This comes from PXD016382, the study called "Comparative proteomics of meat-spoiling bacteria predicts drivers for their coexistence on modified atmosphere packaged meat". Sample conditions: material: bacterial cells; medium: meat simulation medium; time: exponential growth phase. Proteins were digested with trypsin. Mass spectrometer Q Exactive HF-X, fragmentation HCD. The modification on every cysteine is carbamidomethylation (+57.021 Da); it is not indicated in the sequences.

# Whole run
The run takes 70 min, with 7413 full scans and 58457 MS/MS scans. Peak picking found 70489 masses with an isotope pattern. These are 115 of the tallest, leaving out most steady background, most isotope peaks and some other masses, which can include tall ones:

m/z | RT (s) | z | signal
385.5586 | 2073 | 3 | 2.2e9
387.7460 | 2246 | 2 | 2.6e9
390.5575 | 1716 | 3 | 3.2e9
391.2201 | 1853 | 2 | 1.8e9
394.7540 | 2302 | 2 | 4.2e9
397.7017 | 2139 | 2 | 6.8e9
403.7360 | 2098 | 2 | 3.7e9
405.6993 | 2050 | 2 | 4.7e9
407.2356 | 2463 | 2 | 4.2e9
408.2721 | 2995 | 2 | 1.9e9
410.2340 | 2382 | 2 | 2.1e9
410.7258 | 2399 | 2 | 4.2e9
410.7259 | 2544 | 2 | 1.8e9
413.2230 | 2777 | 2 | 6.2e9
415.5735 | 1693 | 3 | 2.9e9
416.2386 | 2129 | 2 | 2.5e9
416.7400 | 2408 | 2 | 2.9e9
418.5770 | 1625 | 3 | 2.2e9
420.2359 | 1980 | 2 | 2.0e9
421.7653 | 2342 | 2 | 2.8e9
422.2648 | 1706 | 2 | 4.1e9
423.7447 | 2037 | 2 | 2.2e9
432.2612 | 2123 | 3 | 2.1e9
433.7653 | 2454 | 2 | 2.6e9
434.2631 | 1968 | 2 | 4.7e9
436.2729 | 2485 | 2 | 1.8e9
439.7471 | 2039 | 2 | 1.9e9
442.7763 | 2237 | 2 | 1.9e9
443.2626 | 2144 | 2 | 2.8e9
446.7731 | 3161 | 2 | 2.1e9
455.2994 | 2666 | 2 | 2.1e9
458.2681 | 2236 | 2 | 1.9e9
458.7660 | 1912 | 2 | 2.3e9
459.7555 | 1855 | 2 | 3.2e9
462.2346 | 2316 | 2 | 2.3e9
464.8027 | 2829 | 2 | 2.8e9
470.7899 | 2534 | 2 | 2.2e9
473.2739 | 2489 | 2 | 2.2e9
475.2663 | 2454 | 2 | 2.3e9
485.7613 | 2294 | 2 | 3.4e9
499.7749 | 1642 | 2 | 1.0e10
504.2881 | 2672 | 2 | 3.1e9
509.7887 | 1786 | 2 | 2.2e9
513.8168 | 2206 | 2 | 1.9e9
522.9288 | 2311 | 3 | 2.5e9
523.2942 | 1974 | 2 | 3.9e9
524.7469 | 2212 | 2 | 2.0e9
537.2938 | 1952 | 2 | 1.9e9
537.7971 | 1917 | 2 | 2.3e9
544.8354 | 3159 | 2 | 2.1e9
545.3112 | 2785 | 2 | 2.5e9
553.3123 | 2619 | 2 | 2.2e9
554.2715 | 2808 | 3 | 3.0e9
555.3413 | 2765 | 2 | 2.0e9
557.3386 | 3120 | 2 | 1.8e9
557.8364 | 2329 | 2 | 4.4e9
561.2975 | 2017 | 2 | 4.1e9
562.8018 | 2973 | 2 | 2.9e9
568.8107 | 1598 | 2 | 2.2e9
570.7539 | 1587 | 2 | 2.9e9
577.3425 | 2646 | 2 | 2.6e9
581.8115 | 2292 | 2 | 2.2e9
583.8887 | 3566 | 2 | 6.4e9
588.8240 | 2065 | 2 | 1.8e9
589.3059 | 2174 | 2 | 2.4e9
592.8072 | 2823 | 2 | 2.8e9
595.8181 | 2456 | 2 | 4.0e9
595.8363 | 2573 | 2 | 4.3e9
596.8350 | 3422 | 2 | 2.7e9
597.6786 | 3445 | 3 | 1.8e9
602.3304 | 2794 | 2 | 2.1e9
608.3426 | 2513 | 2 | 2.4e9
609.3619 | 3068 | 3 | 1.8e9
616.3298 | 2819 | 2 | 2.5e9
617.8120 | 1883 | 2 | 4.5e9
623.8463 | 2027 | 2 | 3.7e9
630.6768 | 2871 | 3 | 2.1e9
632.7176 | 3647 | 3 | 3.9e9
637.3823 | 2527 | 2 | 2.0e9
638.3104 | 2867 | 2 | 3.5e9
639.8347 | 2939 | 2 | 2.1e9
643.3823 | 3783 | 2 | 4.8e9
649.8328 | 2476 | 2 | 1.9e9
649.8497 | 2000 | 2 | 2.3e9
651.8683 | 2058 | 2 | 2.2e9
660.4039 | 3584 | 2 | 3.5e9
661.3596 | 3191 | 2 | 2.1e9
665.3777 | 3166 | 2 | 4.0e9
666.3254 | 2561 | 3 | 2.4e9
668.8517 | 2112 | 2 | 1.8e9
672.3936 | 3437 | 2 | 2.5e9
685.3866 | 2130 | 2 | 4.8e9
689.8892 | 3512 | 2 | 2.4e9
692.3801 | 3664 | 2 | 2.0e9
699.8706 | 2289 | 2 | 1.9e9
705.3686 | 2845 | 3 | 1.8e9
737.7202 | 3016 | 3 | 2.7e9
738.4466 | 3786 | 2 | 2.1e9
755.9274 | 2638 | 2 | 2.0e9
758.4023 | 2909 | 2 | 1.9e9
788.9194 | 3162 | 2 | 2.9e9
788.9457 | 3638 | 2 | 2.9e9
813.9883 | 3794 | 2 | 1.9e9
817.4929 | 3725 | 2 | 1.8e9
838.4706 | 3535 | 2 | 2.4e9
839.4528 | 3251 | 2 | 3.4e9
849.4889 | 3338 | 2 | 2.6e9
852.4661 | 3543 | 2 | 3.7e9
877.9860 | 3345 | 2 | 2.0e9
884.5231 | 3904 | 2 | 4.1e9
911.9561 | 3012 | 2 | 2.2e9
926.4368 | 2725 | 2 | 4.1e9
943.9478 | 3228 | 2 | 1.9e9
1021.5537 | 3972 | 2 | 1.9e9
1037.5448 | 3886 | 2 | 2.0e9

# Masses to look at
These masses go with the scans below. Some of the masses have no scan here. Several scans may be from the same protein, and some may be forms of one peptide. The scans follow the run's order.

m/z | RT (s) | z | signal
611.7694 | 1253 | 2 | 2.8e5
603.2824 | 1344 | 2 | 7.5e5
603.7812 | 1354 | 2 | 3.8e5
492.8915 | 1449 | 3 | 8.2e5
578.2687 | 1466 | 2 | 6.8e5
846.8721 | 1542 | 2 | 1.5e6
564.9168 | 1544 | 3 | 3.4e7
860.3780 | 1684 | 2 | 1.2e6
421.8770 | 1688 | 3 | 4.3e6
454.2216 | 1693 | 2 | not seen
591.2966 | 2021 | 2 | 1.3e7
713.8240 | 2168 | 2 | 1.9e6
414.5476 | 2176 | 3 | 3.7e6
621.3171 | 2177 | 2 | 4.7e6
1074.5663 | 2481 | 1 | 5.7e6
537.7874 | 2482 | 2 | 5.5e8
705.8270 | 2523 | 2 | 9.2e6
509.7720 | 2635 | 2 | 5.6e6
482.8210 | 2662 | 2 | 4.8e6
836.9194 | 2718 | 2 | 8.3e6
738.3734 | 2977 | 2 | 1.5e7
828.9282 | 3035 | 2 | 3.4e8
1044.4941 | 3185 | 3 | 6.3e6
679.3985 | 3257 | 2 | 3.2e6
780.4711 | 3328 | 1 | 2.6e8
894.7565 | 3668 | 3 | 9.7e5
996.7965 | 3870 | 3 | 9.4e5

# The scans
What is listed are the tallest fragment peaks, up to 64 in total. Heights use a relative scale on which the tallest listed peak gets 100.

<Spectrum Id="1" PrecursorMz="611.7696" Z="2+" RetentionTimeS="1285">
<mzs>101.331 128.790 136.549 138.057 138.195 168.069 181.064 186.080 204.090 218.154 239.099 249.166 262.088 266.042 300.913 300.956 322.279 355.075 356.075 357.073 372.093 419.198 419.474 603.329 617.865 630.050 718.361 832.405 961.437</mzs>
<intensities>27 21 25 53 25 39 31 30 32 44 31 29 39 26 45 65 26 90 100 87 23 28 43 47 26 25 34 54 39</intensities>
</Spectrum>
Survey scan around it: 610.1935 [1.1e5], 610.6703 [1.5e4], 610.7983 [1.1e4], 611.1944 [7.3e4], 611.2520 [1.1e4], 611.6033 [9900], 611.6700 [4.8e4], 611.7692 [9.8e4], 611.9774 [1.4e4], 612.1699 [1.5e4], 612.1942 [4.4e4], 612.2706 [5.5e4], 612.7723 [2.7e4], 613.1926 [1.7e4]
Proposed peptides:
- NM(+15.99)ENN(+0.98)GSGQVR	very likely
Identified fragments: b2 = 262.09; y6 = 603.33; y7 = 718.36; y8 = 832.41; y9 = 961.44

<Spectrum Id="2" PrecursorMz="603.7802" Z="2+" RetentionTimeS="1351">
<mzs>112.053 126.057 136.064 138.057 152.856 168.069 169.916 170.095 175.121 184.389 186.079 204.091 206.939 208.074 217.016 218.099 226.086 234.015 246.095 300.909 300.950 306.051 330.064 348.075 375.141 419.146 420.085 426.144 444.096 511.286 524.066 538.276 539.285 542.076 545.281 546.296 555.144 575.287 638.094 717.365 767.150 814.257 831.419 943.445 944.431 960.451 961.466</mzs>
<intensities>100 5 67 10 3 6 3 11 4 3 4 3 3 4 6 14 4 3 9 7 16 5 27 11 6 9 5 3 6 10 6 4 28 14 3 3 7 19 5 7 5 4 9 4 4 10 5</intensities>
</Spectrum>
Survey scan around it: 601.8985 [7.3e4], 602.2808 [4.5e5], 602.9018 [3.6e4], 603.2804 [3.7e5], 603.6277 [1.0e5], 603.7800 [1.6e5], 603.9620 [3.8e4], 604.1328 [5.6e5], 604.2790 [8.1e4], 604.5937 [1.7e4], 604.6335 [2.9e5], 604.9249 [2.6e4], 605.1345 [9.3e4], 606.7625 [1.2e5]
Proposed peptides:
- NMENNGSGQVR picked at isotope +1	likely
Identified fragments: y1 = 175.12; a2 = 218.10; b2 = 246.10; b3 = 375.14; y5 = 546.30; y7 = 717.37; y8 = 831.42; y9-NH3 = 943.45; y9 = 960.45

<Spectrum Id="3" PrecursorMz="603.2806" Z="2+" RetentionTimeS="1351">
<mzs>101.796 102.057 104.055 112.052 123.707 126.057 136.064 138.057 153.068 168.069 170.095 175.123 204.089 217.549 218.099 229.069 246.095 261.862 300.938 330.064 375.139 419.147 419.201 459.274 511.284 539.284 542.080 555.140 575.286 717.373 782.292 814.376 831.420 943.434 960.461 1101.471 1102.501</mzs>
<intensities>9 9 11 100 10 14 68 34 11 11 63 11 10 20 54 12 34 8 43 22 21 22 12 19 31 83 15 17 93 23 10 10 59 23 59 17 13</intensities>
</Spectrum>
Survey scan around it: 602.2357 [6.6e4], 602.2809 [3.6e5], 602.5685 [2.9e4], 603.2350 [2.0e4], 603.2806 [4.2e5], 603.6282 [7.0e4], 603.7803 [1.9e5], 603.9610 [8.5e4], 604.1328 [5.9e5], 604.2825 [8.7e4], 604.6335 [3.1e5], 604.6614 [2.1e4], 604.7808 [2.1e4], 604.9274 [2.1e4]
Proposed peptides:
- NMENNGSGQVR	very likely
Identified fragments: immonium E = 102.06; immonium M = 104.06; y1 = 175.12; a2 = 218.10; b2-NH3 = 229.07; b2 = 246.10; b3 = 375.14; y4 = 459.27; y7 = 717.37; y8 = 831.42; y9-NH3 = 943.43; y9 = 960.46

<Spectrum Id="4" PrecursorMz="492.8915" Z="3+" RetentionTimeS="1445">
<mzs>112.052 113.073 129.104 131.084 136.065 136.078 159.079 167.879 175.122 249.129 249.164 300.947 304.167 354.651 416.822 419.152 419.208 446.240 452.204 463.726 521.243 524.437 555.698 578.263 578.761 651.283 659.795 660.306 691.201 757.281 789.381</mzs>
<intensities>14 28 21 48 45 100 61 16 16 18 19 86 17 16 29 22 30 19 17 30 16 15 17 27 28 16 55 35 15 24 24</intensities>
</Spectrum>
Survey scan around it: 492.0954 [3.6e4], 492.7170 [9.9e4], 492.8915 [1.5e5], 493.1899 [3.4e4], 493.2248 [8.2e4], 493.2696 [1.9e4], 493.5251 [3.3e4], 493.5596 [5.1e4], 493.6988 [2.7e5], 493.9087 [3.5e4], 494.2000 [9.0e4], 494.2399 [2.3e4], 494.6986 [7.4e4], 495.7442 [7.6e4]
Proposed peptides:
- GTYNDHEQVEER	near certain
Identified fragments: a2 = 131.08; immonium Y = 136.08; b2 = 159.08; y1 = 175.12; y2 = 304.17; y7^2 = 463.73; y8^2 = 521.24; y9^2 = 578.26; y9^2 M+1 = 578.76; y10-NH3^2 = 651.28; y10^2 = 659.80; y6 = 789.38

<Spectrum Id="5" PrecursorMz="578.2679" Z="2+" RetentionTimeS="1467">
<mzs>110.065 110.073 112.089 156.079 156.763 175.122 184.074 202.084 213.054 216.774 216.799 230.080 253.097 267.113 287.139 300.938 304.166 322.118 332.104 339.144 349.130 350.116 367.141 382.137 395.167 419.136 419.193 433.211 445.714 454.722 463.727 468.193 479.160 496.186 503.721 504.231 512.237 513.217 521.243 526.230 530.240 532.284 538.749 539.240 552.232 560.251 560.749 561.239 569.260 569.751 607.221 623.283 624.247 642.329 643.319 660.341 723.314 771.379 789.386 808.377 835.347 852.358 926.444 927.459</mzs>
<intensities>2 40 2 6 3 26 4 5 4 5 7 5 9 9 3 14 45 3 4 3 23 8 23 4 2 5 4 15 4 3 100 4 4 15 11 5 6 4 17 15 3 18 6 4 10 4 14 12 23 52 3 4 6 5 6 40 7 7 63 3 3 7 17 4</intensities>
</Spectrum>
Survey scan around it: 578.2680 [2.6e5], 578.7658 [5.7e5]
Against scan 4, the neutral mass is about 321.13 Da lighter. Shared peaks include scan 4's y1, y2, y6, y7^2 and y8^2.
Proposed peptides:
- NDHEQVEER	very likely
Identified fragments: immonium H = 110.07; immonium R-NH3 = 112.09; y1 = 175.12; a2 = 202.08; b2-NH3 = 213.05; b2 = 230.08; int DH = 253.10; int HE = 267.11; y2-NH3 = 287.14; y2 = 304.17; a3 = 339.14; b3-H2O = 349.13; b3-NH3 = 350.12; b3 = 367.14; y3 = 433.21; y7-H2O^2 = 454.72; y7^2 = 463.73; a4 = 468.19; b4-NH3 = 479.16; b4 = 496.19; y8-H2O^2 = 512.24; y8^2 = 521.24; y4 = 532.28; p-H2O^2 = 569.26; p-NH3^2 = 569.75; b5-NH3 = 607.22; b5 = 624.25; y5-H2O = 642.33; y5-NH3 = 643.32; y5 = 660.34; b6 = 723.31; y6-H2O = 771.38; y6 = 789.39; b7 = 852.36; y7 = 926.44

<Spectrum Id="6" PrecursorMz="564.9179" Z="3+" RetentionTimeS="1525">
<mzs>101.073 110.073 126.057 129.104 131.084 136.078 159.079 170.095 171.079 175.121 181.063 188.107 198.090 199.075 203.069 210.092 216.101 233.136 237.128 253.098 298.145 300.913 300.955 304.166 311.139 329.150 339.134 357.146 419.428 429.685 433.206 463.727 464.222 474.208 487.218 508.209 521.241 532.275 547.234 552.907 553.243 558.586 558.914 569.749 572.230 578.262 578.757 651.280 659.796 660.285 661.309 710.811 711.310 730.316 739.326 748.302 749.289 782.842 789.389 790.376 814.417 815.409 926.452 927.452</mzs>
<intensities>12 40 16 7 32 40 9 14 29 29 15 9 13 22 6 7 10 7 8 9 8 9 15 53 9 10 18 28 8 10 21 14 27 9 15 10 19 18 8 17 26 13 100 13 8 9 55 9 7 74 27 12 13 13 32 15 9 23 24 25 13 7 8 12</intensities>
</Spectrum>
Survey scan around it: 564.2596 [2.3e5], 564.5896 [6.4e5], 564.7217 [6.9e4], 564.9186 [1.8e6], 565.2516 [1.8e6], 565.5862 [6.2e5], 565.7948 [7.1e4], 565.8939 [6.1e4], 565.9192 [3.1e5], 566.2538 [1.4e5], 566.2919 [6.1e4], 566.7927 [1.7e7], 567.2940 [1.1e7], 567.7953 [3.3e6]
Compared with scan 4, this peptide measures about 216.08 Da heavier. Shared peaks include that scan's y1, y2, y6, y7^2 and y8^2.
Proposed peptides:
- QSGTYN(+0.98)DHEQVEER	very likely
Identified fragments: a1 = 101.07; immonium H = 110.07; int GT-CO = 131.08; immonium Y = 136.08; int GT = 159.08; y1 = 175.12; a2 = 188.11; b2-H2O = 198.09; b2-NH3 = 199.08; b2 = 216.10; int DH = 253.10; y2 = 304.17; b4-NH3 = 357.15; y3 = 433.21; y7^2 = 463.73; y11^3 = 474.21; y8^2 = 521.24; y4 = 532.28; p-H2O^3 = 558.91; y9-H2O^2 = 569.75; b10-H2O^2 = 572.23; y9^2 = 578.76; y10-H2O^2 = 651.28; y10^2 = 660.29; y11^2 = 710.81; y11^2 M+1 = 711.31; y12-H2O^2 = 730.32; y12^2 = 739.33; b7-H2O = 749.29; y13^2 = 782.84; y6 = 789.39; y7 = 926.45

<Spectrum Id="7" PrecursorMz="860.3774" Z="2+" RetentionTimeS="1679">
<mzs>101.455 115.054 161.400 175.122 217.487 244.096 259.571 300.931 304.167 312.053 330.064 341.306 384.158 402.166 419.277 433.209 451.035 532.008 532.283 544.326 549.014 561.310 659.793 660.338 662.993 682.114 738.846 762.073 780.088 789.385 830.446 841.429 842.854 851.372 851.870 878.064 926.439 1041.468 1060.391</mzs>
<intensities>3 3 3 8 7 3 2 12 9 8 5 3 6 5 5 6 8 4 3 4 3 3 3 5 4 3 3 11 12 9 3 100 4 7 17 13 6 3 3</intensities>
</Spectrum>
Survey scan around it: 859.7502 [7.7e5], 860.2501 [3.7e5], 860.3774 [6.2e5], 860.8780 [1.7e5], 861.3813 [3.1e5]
Compared with scan 6, the neutral mass is about 27.01 Da heavier. The peaks in common include scan 6's y1, y2, y3, y4, y6 and y7.
Proposed peptides:
- (+27.99)-QSGTYNDHEQVEER	likely
- QS(+27.99)GTYNDHEQVEER	long shot
Identified fragments, taking the likeliest candidate: y1 = 175.12; b2 = 244.10; y2 = 304.17; b4-H2O = 384.16; b4 = 402.17; y3 = 433.21; y4 = 532.28; y10^2 = 659.79; y5 = 660.34; y6 = 789.39; p-H2O^2 = 851.37; p-NH3^2 = 851.87; y7 = 926.44; y8 = 1041.47; b9 = 1060.39

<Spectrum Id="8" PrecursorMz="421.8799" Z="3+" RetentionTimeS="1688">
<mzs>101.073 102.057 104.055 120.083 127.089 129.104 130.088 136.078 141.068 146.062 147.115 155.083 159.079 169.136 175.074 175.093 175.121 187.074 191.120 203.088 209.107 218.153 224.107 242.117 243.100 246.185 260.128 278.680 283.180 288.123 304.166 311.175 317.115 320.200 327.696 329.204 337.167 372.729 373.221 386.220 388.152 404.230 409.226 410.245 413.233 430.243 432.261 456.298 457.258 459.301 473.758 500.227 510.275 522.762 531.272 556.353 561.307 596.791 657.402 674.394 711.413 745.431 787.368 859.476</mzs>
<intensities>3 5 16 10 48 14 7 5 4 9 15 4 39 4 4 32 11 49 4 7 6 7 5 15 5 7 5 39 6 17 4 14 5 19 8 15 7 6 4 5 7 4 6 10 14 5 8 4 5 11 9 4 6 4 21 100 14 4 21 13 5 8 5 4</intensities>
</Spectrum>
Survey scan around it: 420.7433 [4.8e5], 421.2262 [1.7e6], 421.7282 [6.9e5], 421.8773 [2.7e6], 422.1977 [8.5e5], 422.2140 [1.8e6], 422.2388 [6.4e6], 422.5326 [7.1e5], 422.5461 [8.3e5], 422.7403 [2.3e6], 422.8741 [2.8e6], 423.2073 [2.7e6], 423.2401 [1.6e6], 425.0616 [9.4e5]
Proposed peptides:
- AMDSNAIEKER	near certain
Identified fragments: immonium E = 102.06; immonium M = 104.06; a2 = 175.09; y1 = 175.12; b2 = 203.09; y2 = 304.17; y6^2 = 373.22; y7^2 = 430.24; y3 = 432.26; y8^2 = 473.76; y9-NH3^2 = 522.76; y9^2 = 531.27; y4 = 561.31; y10^2 = 596.79; y5 = 674.39; y6 = 745.43; y7 = 859.48

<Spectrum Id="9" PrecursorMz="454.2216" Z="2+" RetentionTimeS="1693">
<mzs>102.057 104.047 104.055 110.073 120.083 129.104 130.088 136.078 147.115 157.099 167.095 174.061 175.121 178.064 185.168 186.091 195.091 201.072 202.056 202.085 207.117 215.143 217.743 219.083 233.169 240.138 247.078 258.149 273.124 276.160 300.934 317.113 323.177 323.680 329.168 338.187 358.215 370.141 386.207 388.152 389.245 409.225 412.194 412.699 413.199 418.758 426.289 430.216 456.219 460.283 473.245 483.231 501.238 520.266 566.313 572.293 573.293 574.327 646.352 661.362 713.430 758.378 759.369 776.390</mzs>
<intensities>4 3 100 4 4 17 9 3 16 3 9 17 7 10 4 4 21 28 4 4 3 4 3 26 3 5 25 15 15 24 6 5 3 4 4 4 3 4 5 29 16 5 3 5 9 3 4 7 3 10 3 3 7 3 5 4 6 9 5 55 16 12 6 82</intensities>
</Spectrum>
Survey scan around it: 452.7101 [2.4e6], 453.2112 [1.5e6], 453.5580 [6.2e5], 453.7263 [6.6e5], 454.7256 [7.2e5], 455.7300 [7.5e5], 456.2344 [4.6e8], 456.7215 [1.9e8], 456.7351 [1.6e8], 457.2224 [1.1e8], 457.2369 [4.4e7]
Proposed peptides:
- MDSNAIEK	near certain
Identified fragments: immonium E = 102.06; immonium M = 104.06; y1-H2O = 129.10; y1-NH3 = 130.09; y1 = 147.12; int NA = 186.09; int SN = 202.09; a2 = 219.08; b2 = 247.08; y2-H2O = 258.15; int SNA = 273.12; y2 = 276.16; int DSN = 317.11; int SNAI = 386.21; int DSNA = 388.15; y3 = 389.25; y4 = 460.28; y5 = 574.33; y6 = 661.36; y7-H2O = 758.38; y7-NH3 = 759.37; y7 = 776.39

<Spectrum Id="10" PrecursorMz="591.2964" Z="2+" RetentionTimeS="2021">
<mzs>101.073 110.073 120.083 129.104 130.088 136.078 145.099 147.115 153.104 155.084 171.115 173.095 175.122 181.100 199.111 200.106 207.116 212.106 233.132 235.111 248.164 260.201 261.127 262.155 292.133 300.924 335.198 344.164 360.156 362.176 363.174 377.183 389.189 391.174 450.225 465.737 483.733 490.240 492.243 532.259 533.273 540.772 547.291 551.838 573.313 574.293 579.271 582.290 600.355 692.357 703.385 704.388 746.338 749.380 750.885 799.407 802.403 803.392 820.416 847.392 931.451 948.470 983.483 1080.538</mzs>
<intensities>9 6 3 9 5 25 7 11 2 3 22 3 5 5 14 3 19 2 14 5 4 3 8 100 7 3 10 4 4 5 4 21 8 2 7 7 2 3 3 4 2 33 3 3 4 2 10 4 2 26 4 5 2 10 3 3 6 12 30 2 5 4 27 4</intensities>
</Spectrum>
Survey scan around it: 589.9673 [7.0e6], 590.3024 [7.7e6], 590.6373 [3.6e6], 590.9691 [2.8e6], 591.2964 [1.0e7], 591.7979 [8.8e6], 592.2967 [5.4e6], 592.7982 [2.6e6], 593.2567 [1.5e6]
Proposed peptides:
- TPYQLEDSTK	near certain
Identified fragments: immonium Q = 101.07; y1-H2O = 129.10; y1-NH3 = 130.09; immonium Y = 136.08; y1 = 147.12; a2 = 171.12; b2-H2O = 181.10; b2 = 199.11; int PY-CO = 233.13; y2 = 248.16; int PY = 261.13; int YQ = 292.13; y3 = 335.20; b3-H2O = 344.16; b3 = 362.18; int PYQ = 389.19; y4 = 450.23; y8-NH3^2 = 483.73; b4 = 490.24; y8^2 = 492.24; y9-NH3^2 = 532.26; y9^2 = 540.77; y5 = 579.27; p-H2O^2 = 582.29; y6 = 692.36; y7-H2O = 802.40; y7-NH3 = 803.39; y7 = 820.42; b7 = 847.39; y8 = 983.48; y9 = 1080.54

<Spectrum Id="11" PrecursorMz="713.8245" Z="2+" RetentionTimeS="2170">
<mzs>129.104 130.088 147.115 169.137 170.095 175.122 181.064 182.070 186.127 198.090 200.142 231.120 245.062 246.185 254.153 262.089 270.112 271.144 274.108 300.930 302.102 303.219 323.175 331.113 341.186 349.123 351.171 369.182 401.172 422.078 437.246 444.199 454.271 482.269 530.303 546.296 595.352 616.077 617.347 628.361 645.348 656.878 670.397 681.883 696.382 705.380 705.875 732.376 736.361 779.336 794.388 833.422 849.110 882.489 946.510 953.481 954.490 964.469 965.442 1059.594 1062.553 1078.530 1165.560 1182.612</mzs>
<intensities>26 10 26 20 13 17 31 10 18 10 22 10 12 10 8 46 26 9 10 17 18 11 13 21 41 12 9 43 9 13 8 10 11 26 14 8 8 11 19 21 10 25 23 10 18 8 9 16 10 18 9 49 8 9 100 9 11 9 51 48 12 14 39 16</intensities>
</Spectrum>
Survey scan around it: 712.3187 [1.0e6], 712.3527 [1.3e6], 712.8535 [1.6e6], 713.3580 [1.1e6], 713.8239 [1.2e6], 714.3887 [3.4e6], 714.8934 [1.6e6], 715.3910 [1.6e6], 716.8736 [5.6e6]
Proposed peptides:
- NM(+15.99)SISVNEEMEK	very likely
Identified fragments: y1-H2O = 129.10; y1-NH3 = 130.09; y1 = 147.12; b2-CH4SO = 198.09; b2-NH3 = 245.06; b2 = 262.09; b3-H2O = 331.11; b3 = 349.12; b4-H2O = 444.20; y6 = 779.34; y8 = 965.44; y9 = 1078.53; y10 = 1165.56

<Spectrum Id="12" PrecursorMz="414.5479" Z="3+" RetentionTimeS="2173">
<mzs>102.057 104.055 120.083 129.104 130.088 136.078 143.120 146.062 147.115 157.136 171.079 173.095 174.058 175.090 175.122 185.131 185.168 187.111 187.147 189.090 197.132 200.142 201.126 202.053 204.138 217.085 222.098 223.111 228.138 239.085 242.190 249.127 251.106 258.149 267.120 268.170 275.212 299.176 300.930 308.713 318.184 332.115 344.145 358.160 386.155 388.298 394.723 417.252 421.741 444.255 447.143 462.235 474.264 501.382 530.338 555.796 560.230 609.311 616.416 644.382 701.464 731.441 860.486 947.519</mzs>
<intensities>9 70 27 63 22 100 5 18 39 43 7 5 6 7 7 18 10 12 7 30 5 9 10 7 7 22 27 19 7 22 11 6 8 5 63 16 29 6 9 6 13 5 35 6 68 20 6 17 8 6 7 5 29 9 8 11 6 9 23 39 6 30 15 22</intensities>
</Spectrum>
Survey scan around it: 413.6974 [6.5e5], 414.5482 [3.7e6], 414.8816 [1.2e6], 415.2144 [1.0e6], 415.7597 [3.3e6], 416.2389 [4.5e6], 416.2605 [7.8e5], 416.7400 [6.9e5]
Proposed peptides:
- MYSEDDIIKK	near certain
Identified fragments: immonium E = 102.06; immonium M = 104.06; y1-H2O = 129.10; y1-NH3 = 130.09; immonium Y = 136.08; y1 = 147.12; a2 = 267.12; y2 = 275.21; y5^2 = 308.71; int SED = 332.12; y3 = 388.30; y7-H2O^2 = 421.74; int SEDD = 447.14; y8^2 = 474.26; y4 = 501.38; y9^2 = 555.80; y5 = 616.42; y6 = 731.44; y7 = 860.49; y8 = 947.52

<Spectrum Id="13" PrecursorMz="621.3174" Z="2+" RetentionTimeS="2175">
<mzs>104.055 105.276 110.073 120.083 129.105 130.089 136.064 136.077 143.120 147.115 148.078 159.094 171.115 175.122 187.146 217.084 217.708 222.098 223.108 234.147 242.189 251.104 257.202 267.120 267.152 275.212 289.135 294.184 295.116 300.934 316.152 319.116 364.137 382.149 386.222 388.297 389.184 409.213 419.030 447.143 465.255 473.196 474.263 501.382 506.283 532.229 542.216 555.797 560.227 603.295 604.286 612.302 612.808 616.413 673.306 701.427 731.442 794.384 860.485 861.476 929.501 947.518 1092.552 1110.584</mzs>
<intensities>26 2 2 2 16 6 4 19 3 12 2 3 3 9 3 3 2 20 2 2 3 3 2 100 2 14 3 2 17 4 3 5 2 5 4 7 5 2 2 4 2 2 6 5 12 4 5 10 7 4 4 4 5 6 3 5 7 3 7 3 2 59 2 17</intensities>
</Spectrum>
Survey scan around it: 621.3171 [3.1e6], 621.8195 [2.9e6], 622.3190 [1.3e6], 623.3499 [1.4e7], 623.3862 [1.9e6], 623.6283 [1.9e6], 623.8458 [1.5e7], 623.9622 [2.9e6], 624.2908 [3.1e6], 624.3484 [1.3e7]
Same neutral mass as scan 12, in a different charge state and at about the same time. The peaks in common include that scan's y3, y4, y5, y6, y7, y8, y8^2 and y9^2.
Proposed peptides:
- MYSEDDIIKK	near certain
Identified fragments: immonium M = 104.06; y1-H2O = 129.11; y1-NH3 = 130.09; immonium Y = 136.08; y1 = 147.12; int SE = 217.08; int IK = 242.19; int YS = 251.10; y2-H2O = 257.20; a2 = 267.12; y2 = 275.21; b2 = 295.12; b3-H2O = 364.14; b3 = 382.15; y3 = 388.30; int SEDD = 447.14; y8-H2O^2 = 465.26; int EDDI = 473.20; y8^2 = 474.26; y4 = 501.38; y9^2 = 555.80; p-NH3^2 = 612.81; y5 = 616.41; y6 = 731.44; y7 = 860.49; y8-H2O = 929.50; y8 = 947.52; y9 = 1110.58

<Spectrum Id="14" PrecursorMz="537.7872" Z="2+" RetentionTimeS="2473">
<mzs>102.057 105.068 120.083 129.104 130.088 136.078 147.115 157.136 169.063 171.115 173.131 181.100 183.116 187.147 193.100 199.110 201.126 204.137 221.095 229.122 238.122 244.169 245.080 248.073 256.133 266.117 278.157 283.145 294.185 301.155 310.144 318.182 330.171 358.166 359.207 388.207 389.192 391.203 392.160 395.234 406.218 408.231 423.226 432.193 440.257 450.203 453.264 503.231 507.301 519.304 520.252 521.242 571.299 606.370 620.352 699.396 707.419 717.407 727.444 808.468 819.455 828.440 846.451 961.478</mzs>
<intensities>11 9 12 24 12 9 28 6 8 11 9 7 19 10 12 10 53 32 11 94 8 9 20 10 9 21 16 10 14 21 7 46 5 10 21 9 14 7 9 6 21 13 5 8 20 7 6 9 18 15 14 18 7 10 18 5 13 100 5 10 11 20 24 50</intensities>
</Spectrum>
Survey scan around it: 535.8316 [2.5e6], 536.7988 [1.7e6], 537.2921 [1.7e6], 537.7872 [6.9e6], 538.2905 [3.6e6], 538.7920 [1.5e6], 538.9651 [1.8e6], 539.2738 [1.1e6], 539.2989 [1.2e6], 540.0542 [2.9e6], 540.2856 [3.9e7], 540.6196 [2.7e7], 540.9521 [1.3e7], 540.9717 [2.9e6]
Proposed peptides:
- IDEPTLQMK	near certain
Identified fragments: immonium E = 102.06; y1-H2O = 129.10; y1-NH3 = 130.09; y1 = 147.12; int PT-CO = 171.12; int PT-H2O = 181.10; int PT = 199.11; a2 = 201.13; b2 = 229.12; int DE = 245.08; y2 = 278.16; a3 = 330.17; b3 = 358.17; y6^2 = 359.21; y3-H2O = 388.21; y3-NH3 = 389.19; y3 = 406.22; int PTLQ = 440.26; y4 = 519.30; int PTLQM = 571.30; y5 = 620.35; y6-H2O = 699.40; y6 = 717.41; y7-H2O = 828.44; y7 = 846.45; y8 = 961.48

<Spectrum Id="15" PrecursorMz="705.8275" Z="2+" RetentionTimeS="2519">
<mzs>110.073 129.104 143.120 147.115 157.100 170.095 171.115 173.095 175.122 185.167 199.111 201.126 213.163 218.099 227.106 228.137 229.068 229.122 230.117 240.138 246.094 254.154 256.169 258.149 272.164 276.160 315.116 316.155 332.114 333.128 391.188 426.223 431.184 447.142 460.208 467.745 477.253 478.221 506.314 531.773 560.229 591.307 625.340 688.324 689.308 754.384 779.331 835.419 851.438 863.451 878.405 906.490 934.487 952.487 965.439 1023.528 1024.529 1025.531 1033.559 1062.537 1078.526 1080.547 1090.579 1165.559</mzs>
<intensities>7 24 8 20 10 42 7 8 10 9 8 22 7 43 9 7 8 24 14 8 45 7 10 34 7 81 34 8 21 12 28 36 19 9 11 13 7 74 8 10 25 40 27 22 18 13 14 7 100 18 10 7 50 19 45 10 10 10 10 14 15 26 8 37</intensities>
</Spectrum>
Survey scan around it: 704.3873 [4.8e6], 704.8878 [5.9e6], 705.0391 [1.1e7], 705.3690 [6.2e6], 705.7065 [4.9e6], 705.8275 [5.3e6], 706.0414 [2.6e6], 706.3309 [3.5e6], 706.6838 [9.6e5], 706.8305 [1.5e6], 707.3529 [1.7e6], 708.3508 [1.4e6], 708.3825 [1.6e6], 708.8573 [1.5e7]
Relative to scan 11, the neutral mass is about 15.99 Da lighter. Shared peaks include that scan's y1, y6, y8, y9 and y10. Shifted by that mass: that scan's b2 to 246.09, b3 to 333.13.
Proposed peptides:
- NMSISVNEEMEK	near certain
Identified fragments: y1-H2O = 129.10; y1 = 147.12; a2 = 218.10; b2-NH3 = 229.07; b2 = 246.09; y2-H2O = 258.15; y2 = 276.16; b3-H2O = 315.12; b3 = 333.13; y6 = 779.33; y7 = 878.41; y8 = 965.44; y9 = 1078.53; y10 = 1165.56

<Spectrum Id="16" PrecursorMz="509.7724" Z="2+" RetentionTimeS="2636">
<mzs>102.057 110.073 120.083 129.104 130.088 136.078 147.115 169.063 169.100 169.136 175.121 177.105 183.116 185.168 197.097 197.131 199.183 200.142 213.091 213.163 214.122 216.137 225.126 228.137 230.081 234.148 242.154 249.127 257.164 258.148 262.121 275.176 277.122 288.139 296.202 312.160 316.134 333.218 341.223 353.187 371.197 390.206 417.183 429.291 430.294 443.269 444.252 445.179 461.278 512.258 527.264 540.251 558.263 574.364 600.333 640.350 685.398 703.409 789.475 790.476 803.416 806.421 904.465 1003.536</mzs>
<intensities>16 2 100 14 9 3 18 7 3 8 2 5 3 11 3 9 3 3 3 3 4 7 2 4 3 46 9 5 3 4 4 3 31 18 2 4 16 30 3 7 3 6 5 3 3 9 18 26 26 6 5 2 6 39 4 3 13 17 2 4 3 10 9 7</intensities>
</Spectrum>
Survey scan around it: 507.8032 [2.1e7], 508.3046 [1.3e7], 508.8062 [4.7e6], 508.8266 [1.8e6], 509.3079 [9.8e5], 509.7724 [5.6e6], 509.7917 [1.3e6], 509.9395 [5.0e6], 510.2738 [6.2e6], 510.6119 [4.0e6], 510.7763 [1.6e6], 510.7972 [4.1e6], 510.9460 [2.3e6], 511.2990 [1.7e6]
Proposed peptides:
- (-18.01)-EGFELQVSK	likely
Identified fragments: immonium E = 102.06; immonium F = 120.08; y1-H2O = 129.10; y1-NH3 = 130.09; y1 = 147.12; b2 = 169.06; int QV-CO = 200.14; y2-H2O = 216.14; int QV = 228.14; y2 = 234.15; int LQ = 242.15; int FE-CO = 249.13; int FE = 277.12; a3 = 288.14; b3 = 316.13; y3 = 333.22; int LQV = 341.22; int ELQ-H2O = 353.19; int ELQ = 371.20; int FEL = 390.21; a4 = 417.18; y4-H2O = 443.27; y4-NH3 = 444.25; b4 = 445.18; y4 = 461.28; b5-H2O = 540.25; b5 = 558.26; y5 = 574.36; y6-H2O = 685.40; y6 = 703.41

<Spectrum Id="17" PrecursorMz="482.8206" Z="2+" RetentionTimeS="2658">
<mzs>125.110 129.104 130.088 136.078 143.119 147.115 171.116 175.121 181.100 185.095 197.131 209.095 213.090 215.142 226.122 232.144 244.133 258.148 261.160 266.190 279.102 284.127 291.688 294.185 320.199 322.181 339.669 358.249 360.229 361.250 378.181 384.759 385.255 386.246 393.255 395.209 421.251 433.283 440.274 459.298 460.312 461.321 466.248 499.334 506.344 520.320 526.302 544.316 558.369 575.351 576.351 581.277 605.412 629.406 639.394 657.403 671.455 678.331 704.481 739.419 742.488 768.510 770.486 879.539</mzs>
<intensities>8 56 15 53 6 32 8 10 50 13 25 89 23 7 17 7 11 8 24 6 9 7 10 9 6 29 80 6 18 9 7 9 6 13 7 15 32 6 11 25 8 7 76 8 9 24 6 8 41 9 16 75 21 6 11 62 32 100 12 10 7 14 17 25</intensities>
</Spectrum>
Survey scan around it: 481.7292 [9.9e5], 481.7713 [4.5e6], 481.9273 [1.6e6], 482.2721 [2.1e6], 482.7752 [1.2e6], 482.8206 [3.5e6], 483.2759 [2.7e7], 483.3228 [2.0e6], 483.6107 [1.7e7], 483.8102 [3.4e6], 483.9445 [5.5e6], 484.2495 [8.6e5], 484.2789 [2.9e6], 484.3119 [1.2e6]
Proposed peptides:
- LT(-18.01)PIVVVNK	very likely
Identified fragments: y1-H2O = 129.10; y1-NH3 = 130.09; y1 = 147.12; b2 = 197.13; y2-NH3 = 244.13; y2 = 261.16; a3 = 266.19; b3 = 294.19; y3 = 360.23; y7^2 = 384.76; int T(-18.01)PIV = 393.26; y4 = 459.30; b5 = 506.34; y5 = 558.37; b6 = 605.41; y6 = 671.46; b7 = 704.48; y7 = 768.51

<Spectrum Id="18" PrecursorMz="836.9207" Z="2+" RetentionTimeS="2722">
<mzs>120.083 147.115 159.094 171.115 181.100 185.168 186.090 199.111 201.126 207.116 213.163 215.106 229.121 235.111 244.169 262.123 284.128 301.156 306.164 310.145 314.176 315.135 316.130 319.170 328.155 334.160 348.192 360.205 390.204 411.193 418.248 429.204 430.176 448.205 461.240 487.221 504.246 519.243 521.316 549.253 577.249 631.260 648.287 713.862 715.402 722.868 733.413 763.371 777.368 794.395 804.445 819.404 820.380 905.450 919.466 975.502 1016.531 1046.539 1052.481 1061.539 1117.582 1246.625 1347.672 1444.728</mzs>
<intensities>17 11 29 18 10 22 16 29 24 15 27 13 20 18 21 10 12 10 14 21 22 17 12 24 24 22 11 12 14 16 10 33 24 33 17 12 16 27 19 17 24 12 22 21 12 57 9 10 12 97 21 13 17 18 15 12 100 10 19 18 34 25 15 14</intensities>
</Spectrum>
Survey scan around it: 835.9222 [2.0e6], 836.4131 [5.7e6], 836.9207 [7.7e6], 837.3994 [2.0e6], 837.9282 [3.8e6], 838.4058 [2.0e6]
Proposed peptides:
- VEPTETPDAW(+15.99)IVSGR	likely
Identified fragments: immonium W = 159.09; a2 = 201.13; b2 = 229.12; int PDA = 284.13; int EPT-H2O = 310.15; int EPT = 328.16; y4 = 418.25; int PTET = 429.20; y13-H2O^2 = 713.86; y6-H2O = 715.40; y13^2 = 722.87; y6 = 733.41; y7 = 804.45; y9 = 1016.53; y10 = 1117.58; y11 = 1246.63; y12 = 1347.67; y13 = 1444.73

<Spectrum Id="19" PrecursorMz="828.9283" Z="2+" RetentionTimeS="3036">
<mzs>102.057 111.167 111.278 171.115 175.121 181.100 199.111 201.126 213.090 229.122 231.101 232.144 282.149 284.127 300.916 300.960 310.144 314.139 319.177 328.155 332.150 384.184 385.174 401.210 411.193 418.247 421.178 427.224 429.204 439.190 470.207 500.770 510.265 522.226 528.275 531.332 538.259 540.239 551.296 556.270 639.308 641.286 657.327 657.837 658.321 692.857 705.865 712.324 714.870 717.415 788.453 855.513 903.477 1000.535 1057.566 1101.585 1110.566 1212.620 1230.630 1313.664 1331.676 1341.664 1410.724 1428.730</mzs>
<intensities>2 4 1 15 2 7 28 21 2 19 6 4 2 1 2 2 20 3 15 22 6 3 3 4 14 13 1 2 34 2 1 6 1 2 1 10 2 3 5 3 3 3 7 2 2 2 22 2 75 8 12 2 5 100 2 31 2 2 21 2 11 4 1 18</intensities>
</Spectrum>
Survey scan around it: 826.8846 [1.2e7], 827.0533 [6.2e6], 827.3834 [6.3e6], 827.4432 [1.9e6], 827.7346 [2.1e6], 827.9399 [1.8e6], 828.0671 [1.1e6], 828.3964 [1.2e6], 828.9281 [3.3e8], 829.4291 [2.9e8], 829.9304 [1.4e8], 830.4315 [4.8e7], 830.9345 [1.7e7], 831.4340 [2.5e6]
Proposed peptides:
- VEPTETPDAWIVSGR	near certain
Identified fragments: immonium E = 102.06; int PT-CO = 171.12; y1 = 175.12; int PT-H2O = 181.10; int PT = 199.11; a2 = 201.13; int PD = 213.09; b2 = 229.12; int TE = 231.10; y2 = 232.14; int PDA = 284.13; int EPT-H2O = 310.14; int TPD = 314.14; y3 = 319.18; int EPT = 328.16; int TET = 332.15; y4 = 418.25; b4 = 427.22; int PTET = 429.20; int PDAW = 470.21; y9^2 = 500.77; a5 = 528.28; y5 = 531.33; b5-H2O = 538.26; y10^2 = 551.30; b5 = 556.27; b6-H2O = 639.31; int PTETPD = 641.29; y13-H2O^2 = 705.87; y13^2 = 714.87; y6 = 717.42; y7 = 788.45; y8 = 903.48; y9 = 1000.54; y10 = 1101.59; y11-H2O = 1212.62; y11 = 1230.63; y12-H2O = 1313.66; y12 = 1331.68; y13-H2O = 1410.72; y13 = 1428.73

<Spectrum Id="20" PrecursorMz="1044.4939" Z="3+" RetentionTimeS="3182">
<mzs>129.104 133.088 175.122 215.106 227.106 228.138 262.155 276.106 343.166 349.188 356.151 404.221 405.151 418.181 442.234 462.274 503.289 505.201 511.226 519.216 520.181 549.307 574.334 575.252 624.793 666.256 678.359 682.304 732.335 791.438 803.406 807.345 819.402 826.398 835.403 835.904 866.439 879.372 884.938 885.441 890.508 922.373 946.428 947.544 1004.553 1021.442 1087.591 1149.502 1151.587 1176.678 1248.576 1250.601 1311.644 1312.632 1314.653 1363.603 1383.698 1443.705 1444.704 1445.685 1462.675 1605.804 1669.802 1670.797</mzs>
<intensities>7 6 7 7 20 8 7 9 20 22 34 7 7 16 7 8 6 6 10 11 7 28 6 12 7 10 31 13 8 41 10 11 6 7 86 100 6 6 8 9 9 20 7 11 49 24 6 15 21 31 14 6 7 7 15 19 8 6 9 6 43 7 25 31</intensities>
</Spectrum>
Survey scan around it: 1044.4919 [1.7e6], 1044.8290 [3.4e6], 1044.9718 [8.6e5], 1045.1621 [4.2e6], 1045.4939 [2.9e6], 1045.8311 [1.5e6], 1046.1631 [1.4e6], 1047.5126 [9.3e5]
Proposed peptides:
- KCEPYEDVQVDVPEEYM(+15.99)GGVIESLSSR	near certain
Identified fragments: y1 = 175.12; int DV = 215.11; int EP = 227.11; int VQ = 228.14; y2 = 262.16; int DVQ = 343.17; y3 = 349.19; int PEE = 356.15; b3 = 418.18; int DVQV = 442.23; y4 = 462.27; int PYED = 505.20; b8^2 = 511.23; int EPYE = 519.22; y5 = 549.31; b9^2 = 575.25; b10^2 = 624.79; int PEEYM(+15.99) = 666.26; b11^2 = 682.30; int PYEDVQ = 732.34; y7 = 791.44; y15-CH4SO^2 = 803.41; b6 = 807.35; y15-H2O^2 = 826.40; y15^2 = 835.40; y15^2 M+1 = 835.90; y16^2 = 884.94; y16^2 M+1 = 885.44; y8 = 890.51; b7 = 922.37; y10 = 1004.55; b8 = 1021.44; y11-CH4SO = 1087.59; b9 = 1149.50; y11 = 1151.59; b10 = 1248.58; y12 = 1314.65; b11 = 1363.60; y13 = 1443.71; y13 M+1 = 1444.70; b12 = 1462.68; y15-CH4SO = 1605.80; y15 = 1669.80; y15 M+1 = 1670.80

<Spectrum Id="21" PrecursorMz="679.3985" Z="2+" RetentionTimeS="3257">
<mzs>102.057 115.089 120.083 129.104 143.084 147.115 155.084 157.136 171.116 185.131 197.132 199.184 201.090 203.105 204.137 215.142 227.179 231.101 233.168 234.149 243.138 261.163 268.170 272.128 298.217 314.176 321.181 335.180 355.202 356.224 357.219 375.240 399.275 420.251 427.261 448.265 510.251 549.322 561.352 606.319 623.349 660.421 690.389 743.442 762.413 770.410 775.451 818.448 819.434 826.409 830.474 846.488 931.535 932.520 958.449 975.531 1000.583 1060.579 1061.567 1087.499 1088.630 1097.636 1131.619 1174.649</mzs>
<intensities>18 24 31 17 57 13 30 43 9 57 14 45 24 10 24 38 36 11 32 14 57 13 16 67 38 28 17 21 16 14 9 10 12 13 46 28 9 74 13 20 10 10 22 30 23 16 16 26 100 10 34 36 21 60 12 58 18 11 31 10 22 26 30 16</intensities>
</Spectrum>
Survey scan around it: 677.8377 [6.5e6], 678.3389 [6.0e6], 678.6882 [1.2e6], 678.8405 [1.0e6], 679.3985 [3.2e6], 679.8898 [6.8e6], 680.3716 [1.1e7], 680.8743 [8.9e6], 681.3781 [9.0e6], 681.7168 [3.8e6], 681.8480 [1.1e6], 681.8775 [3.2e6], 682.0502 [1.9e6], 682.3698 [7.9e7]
Proposed peptides:
- LLAELQTDVSLR	near certain
Identified fragments: immonium E = 102.06; a2 = 199.18; b2 = 227.18; b3 = 298.22; y3 = 375.24; b4 = 427.26; y6 = 690.39; y7 = 818.45; y8 = 931.54; y9 = 1060.58; y10 = 1131.62
Probably co-isolated: AILELGGVADVSSK [z=2] - y1 = 147.12; b2 = 185.13; y2 = 234.15; y3 = 321.18; y4 = 420.25; y6 = 606.32; y8 = 762.41; y9 = 819.43; y10 = 932.52; y11 = 1061.57; y12 = 1174.65

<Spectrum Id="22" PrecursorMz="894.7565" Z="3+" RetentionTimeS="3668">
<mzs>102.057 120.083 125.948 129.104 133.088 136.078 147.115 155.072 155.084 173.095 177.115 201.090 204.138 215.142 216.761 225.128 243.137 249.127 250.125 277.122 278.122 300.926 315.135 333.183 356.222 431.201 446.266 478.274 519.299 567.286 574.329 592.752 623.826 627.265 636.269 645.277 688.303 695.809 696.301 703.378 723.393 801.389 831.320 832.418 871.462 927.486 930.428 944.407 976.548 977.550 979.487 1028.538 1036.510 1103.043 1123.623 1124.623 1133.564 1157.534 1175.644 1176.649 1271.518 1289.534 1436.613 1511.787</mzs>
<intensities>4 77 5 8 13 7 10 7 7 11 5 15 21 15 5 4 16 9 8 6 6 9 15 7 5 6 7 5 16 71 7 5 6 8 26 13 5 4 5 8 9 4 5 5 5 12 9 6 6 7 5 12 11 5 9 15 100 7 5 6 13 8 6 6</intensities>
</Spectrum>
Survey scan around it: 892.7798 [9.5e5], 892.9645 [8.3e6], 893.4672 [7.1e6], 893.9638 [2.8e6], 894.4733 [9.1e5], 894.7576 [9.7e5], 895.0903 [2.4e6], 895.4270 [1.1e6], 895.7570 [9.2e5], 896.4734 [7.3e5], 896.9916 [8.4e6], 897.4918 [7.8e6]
Proposed peptides: no confident match

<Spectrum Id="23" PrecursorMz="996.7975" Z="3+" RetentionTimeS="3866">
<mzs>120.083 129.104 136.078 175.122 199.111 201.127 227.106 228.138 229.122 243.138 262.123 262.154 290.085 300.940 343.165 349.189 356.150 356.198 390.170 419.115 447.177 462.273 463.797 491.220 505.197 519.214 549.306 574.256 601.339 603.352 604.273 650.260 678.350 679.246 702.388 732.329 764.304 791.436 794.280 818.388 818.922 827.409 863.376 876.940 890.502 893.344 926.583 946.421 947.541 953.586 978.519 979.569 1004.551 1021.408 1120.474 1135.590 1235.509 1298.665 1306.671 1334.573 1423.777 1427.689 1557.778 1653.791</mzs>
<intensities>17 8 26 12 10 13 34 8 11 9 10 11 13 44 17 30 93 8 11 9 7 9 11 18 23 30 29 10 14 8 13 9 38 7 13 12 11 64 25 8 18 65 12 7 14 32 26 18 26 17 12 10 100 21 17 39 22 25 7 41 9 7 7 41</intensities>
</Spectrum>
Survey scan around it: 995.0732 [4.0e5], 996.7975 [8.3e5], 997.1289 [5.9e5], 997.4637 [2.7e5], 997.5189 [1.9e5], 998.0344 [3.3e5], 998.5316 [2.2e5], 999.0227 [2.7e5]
Proposed peptides:
- CEPYEDVQVDVPEEYMGGVIESLSSR picked at isotope +1	near certain
Identified fragments: immonium Y = 136.08; y1 = 175.12; int EP-CO = 199.11; int SL = 201.13; int EP = 227.11; int VQ = 228.14; int IE = 243.14; y2 = 262.15; b2 = 290.09; int DVQ = 343.17; y3 = 349.19; int PEE = 356.15; int EPY = 390.17; y4 = 462.27; int PYED = 505.20; int EPYE = 519.21; y5 = 549.31; int PYEDV = 604.27; int PEEYM = 650.26; y6 = 678.35; b5 = 679.25; int PYEDVQ = 732.33; y7 = 791.44; b6 = 794.28; y15-H2O^2 = 818.39; y15^2 = 827.41; y16^2 = 876.94; y8 = 890.50; b7 = 893.34; y9 = 947.54; y10 = 1004.55; b8 = 1021.41; b9 = 1120.47; y11 = 1135.59; b10 = 1235.51; y12 = 1298.67; b11 = 1334.57; y13 = 1427.69; y15 = 1653.79

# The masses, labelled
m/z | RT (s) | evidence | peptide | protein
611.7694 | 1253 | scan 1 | NM(+15.99)ENN(+0.98)GSGQVR | typA
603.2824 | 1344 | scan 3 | NMENNGSGQVR | typA
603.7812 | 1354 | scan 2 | NMENNGSGQVR picked at isotope +1 (uncertain) | typA, if the peptide is right
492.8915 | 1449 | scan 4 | GTYNDHEQVEER | typA
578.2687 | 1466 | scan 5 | NDHEQVEER | typA
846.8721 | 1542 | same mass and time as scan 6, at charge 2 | QSGTYN(+0.98)DHEQVEER | typA
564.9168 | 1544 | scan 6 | QSGTYN(+0.98)DHEQVEER | typA
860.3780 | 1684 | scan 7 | (+27.99)-QSGTYNDHEQVEER (site uncertain) | typA
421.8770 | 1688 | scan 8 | AMDSNAIEKER | typA
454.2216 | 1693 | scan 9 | MDSNAIEK | typA
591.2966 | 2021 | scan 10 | TPYQLEDSTK | Beta-glucoside operon antiterminator (A0A1D2KEJ8)
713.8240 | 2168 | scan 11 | NM(+15.99)SISVNEEMEK | rnyA
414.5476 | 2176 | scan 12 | MYSEDDIIKK | rnyA
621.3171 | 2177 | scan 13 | MYSEDDIIKK | rnyA
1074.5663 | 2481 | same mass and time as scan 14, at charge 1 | IDEPTLQMK | typA
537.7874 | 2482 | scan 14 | IDEPTLQMK | typA
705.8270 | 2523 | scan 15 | NMSISVNEEMEK | rnyA
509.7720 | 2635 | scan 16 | (-18.01)-EGFELQVSK (uncertain) | typA, if the peptide is right
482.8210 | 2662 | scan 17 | LT(-18.01)PIVVVNK | typA
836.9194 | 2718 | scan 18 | VEPTETPDAW(+15.99)IVSGR (uncertain) | typA, if the peptide is right
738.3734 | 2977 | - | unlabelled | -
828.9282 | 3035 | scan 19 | VEPTETPDAWIVSGR | typA
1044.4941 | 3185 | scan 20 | KCEPYEDVQVDVPEEYM(+15.99)GGVIESLSSR | typA
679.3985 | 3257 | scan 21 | LLAELQTDVSLR | typA
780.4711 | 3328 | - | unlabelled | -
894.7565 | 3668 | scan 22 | unlabelled | -
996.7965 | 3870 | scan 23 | CEPYEDVQVDVPEEYMGGVIESLSSR picked at isotope +1 | typA

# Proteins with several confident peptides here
- Scans 1, 3, 4, 5, 6, 7, 8, 9, 14, 17, 19, 20, 21 and 23: 12 peptides of Large ribosomal subunit assembly factor BipA (typA, A0A1D2L7H3). These scans cover residues 30-54, 123-131, 306-314, 339-365, 400-426 and 432-442 of its 609 residues. Scans 2, 16 and 18 may belong here too.
- Scans 11, 12, 13 and 15: 2 peptides of Master regulator for biofilm formation via regulation of RNase Y (rnyA, A0A1D2L3A4). These scans cover residues 1-10 and 106-117 of its 122 residues.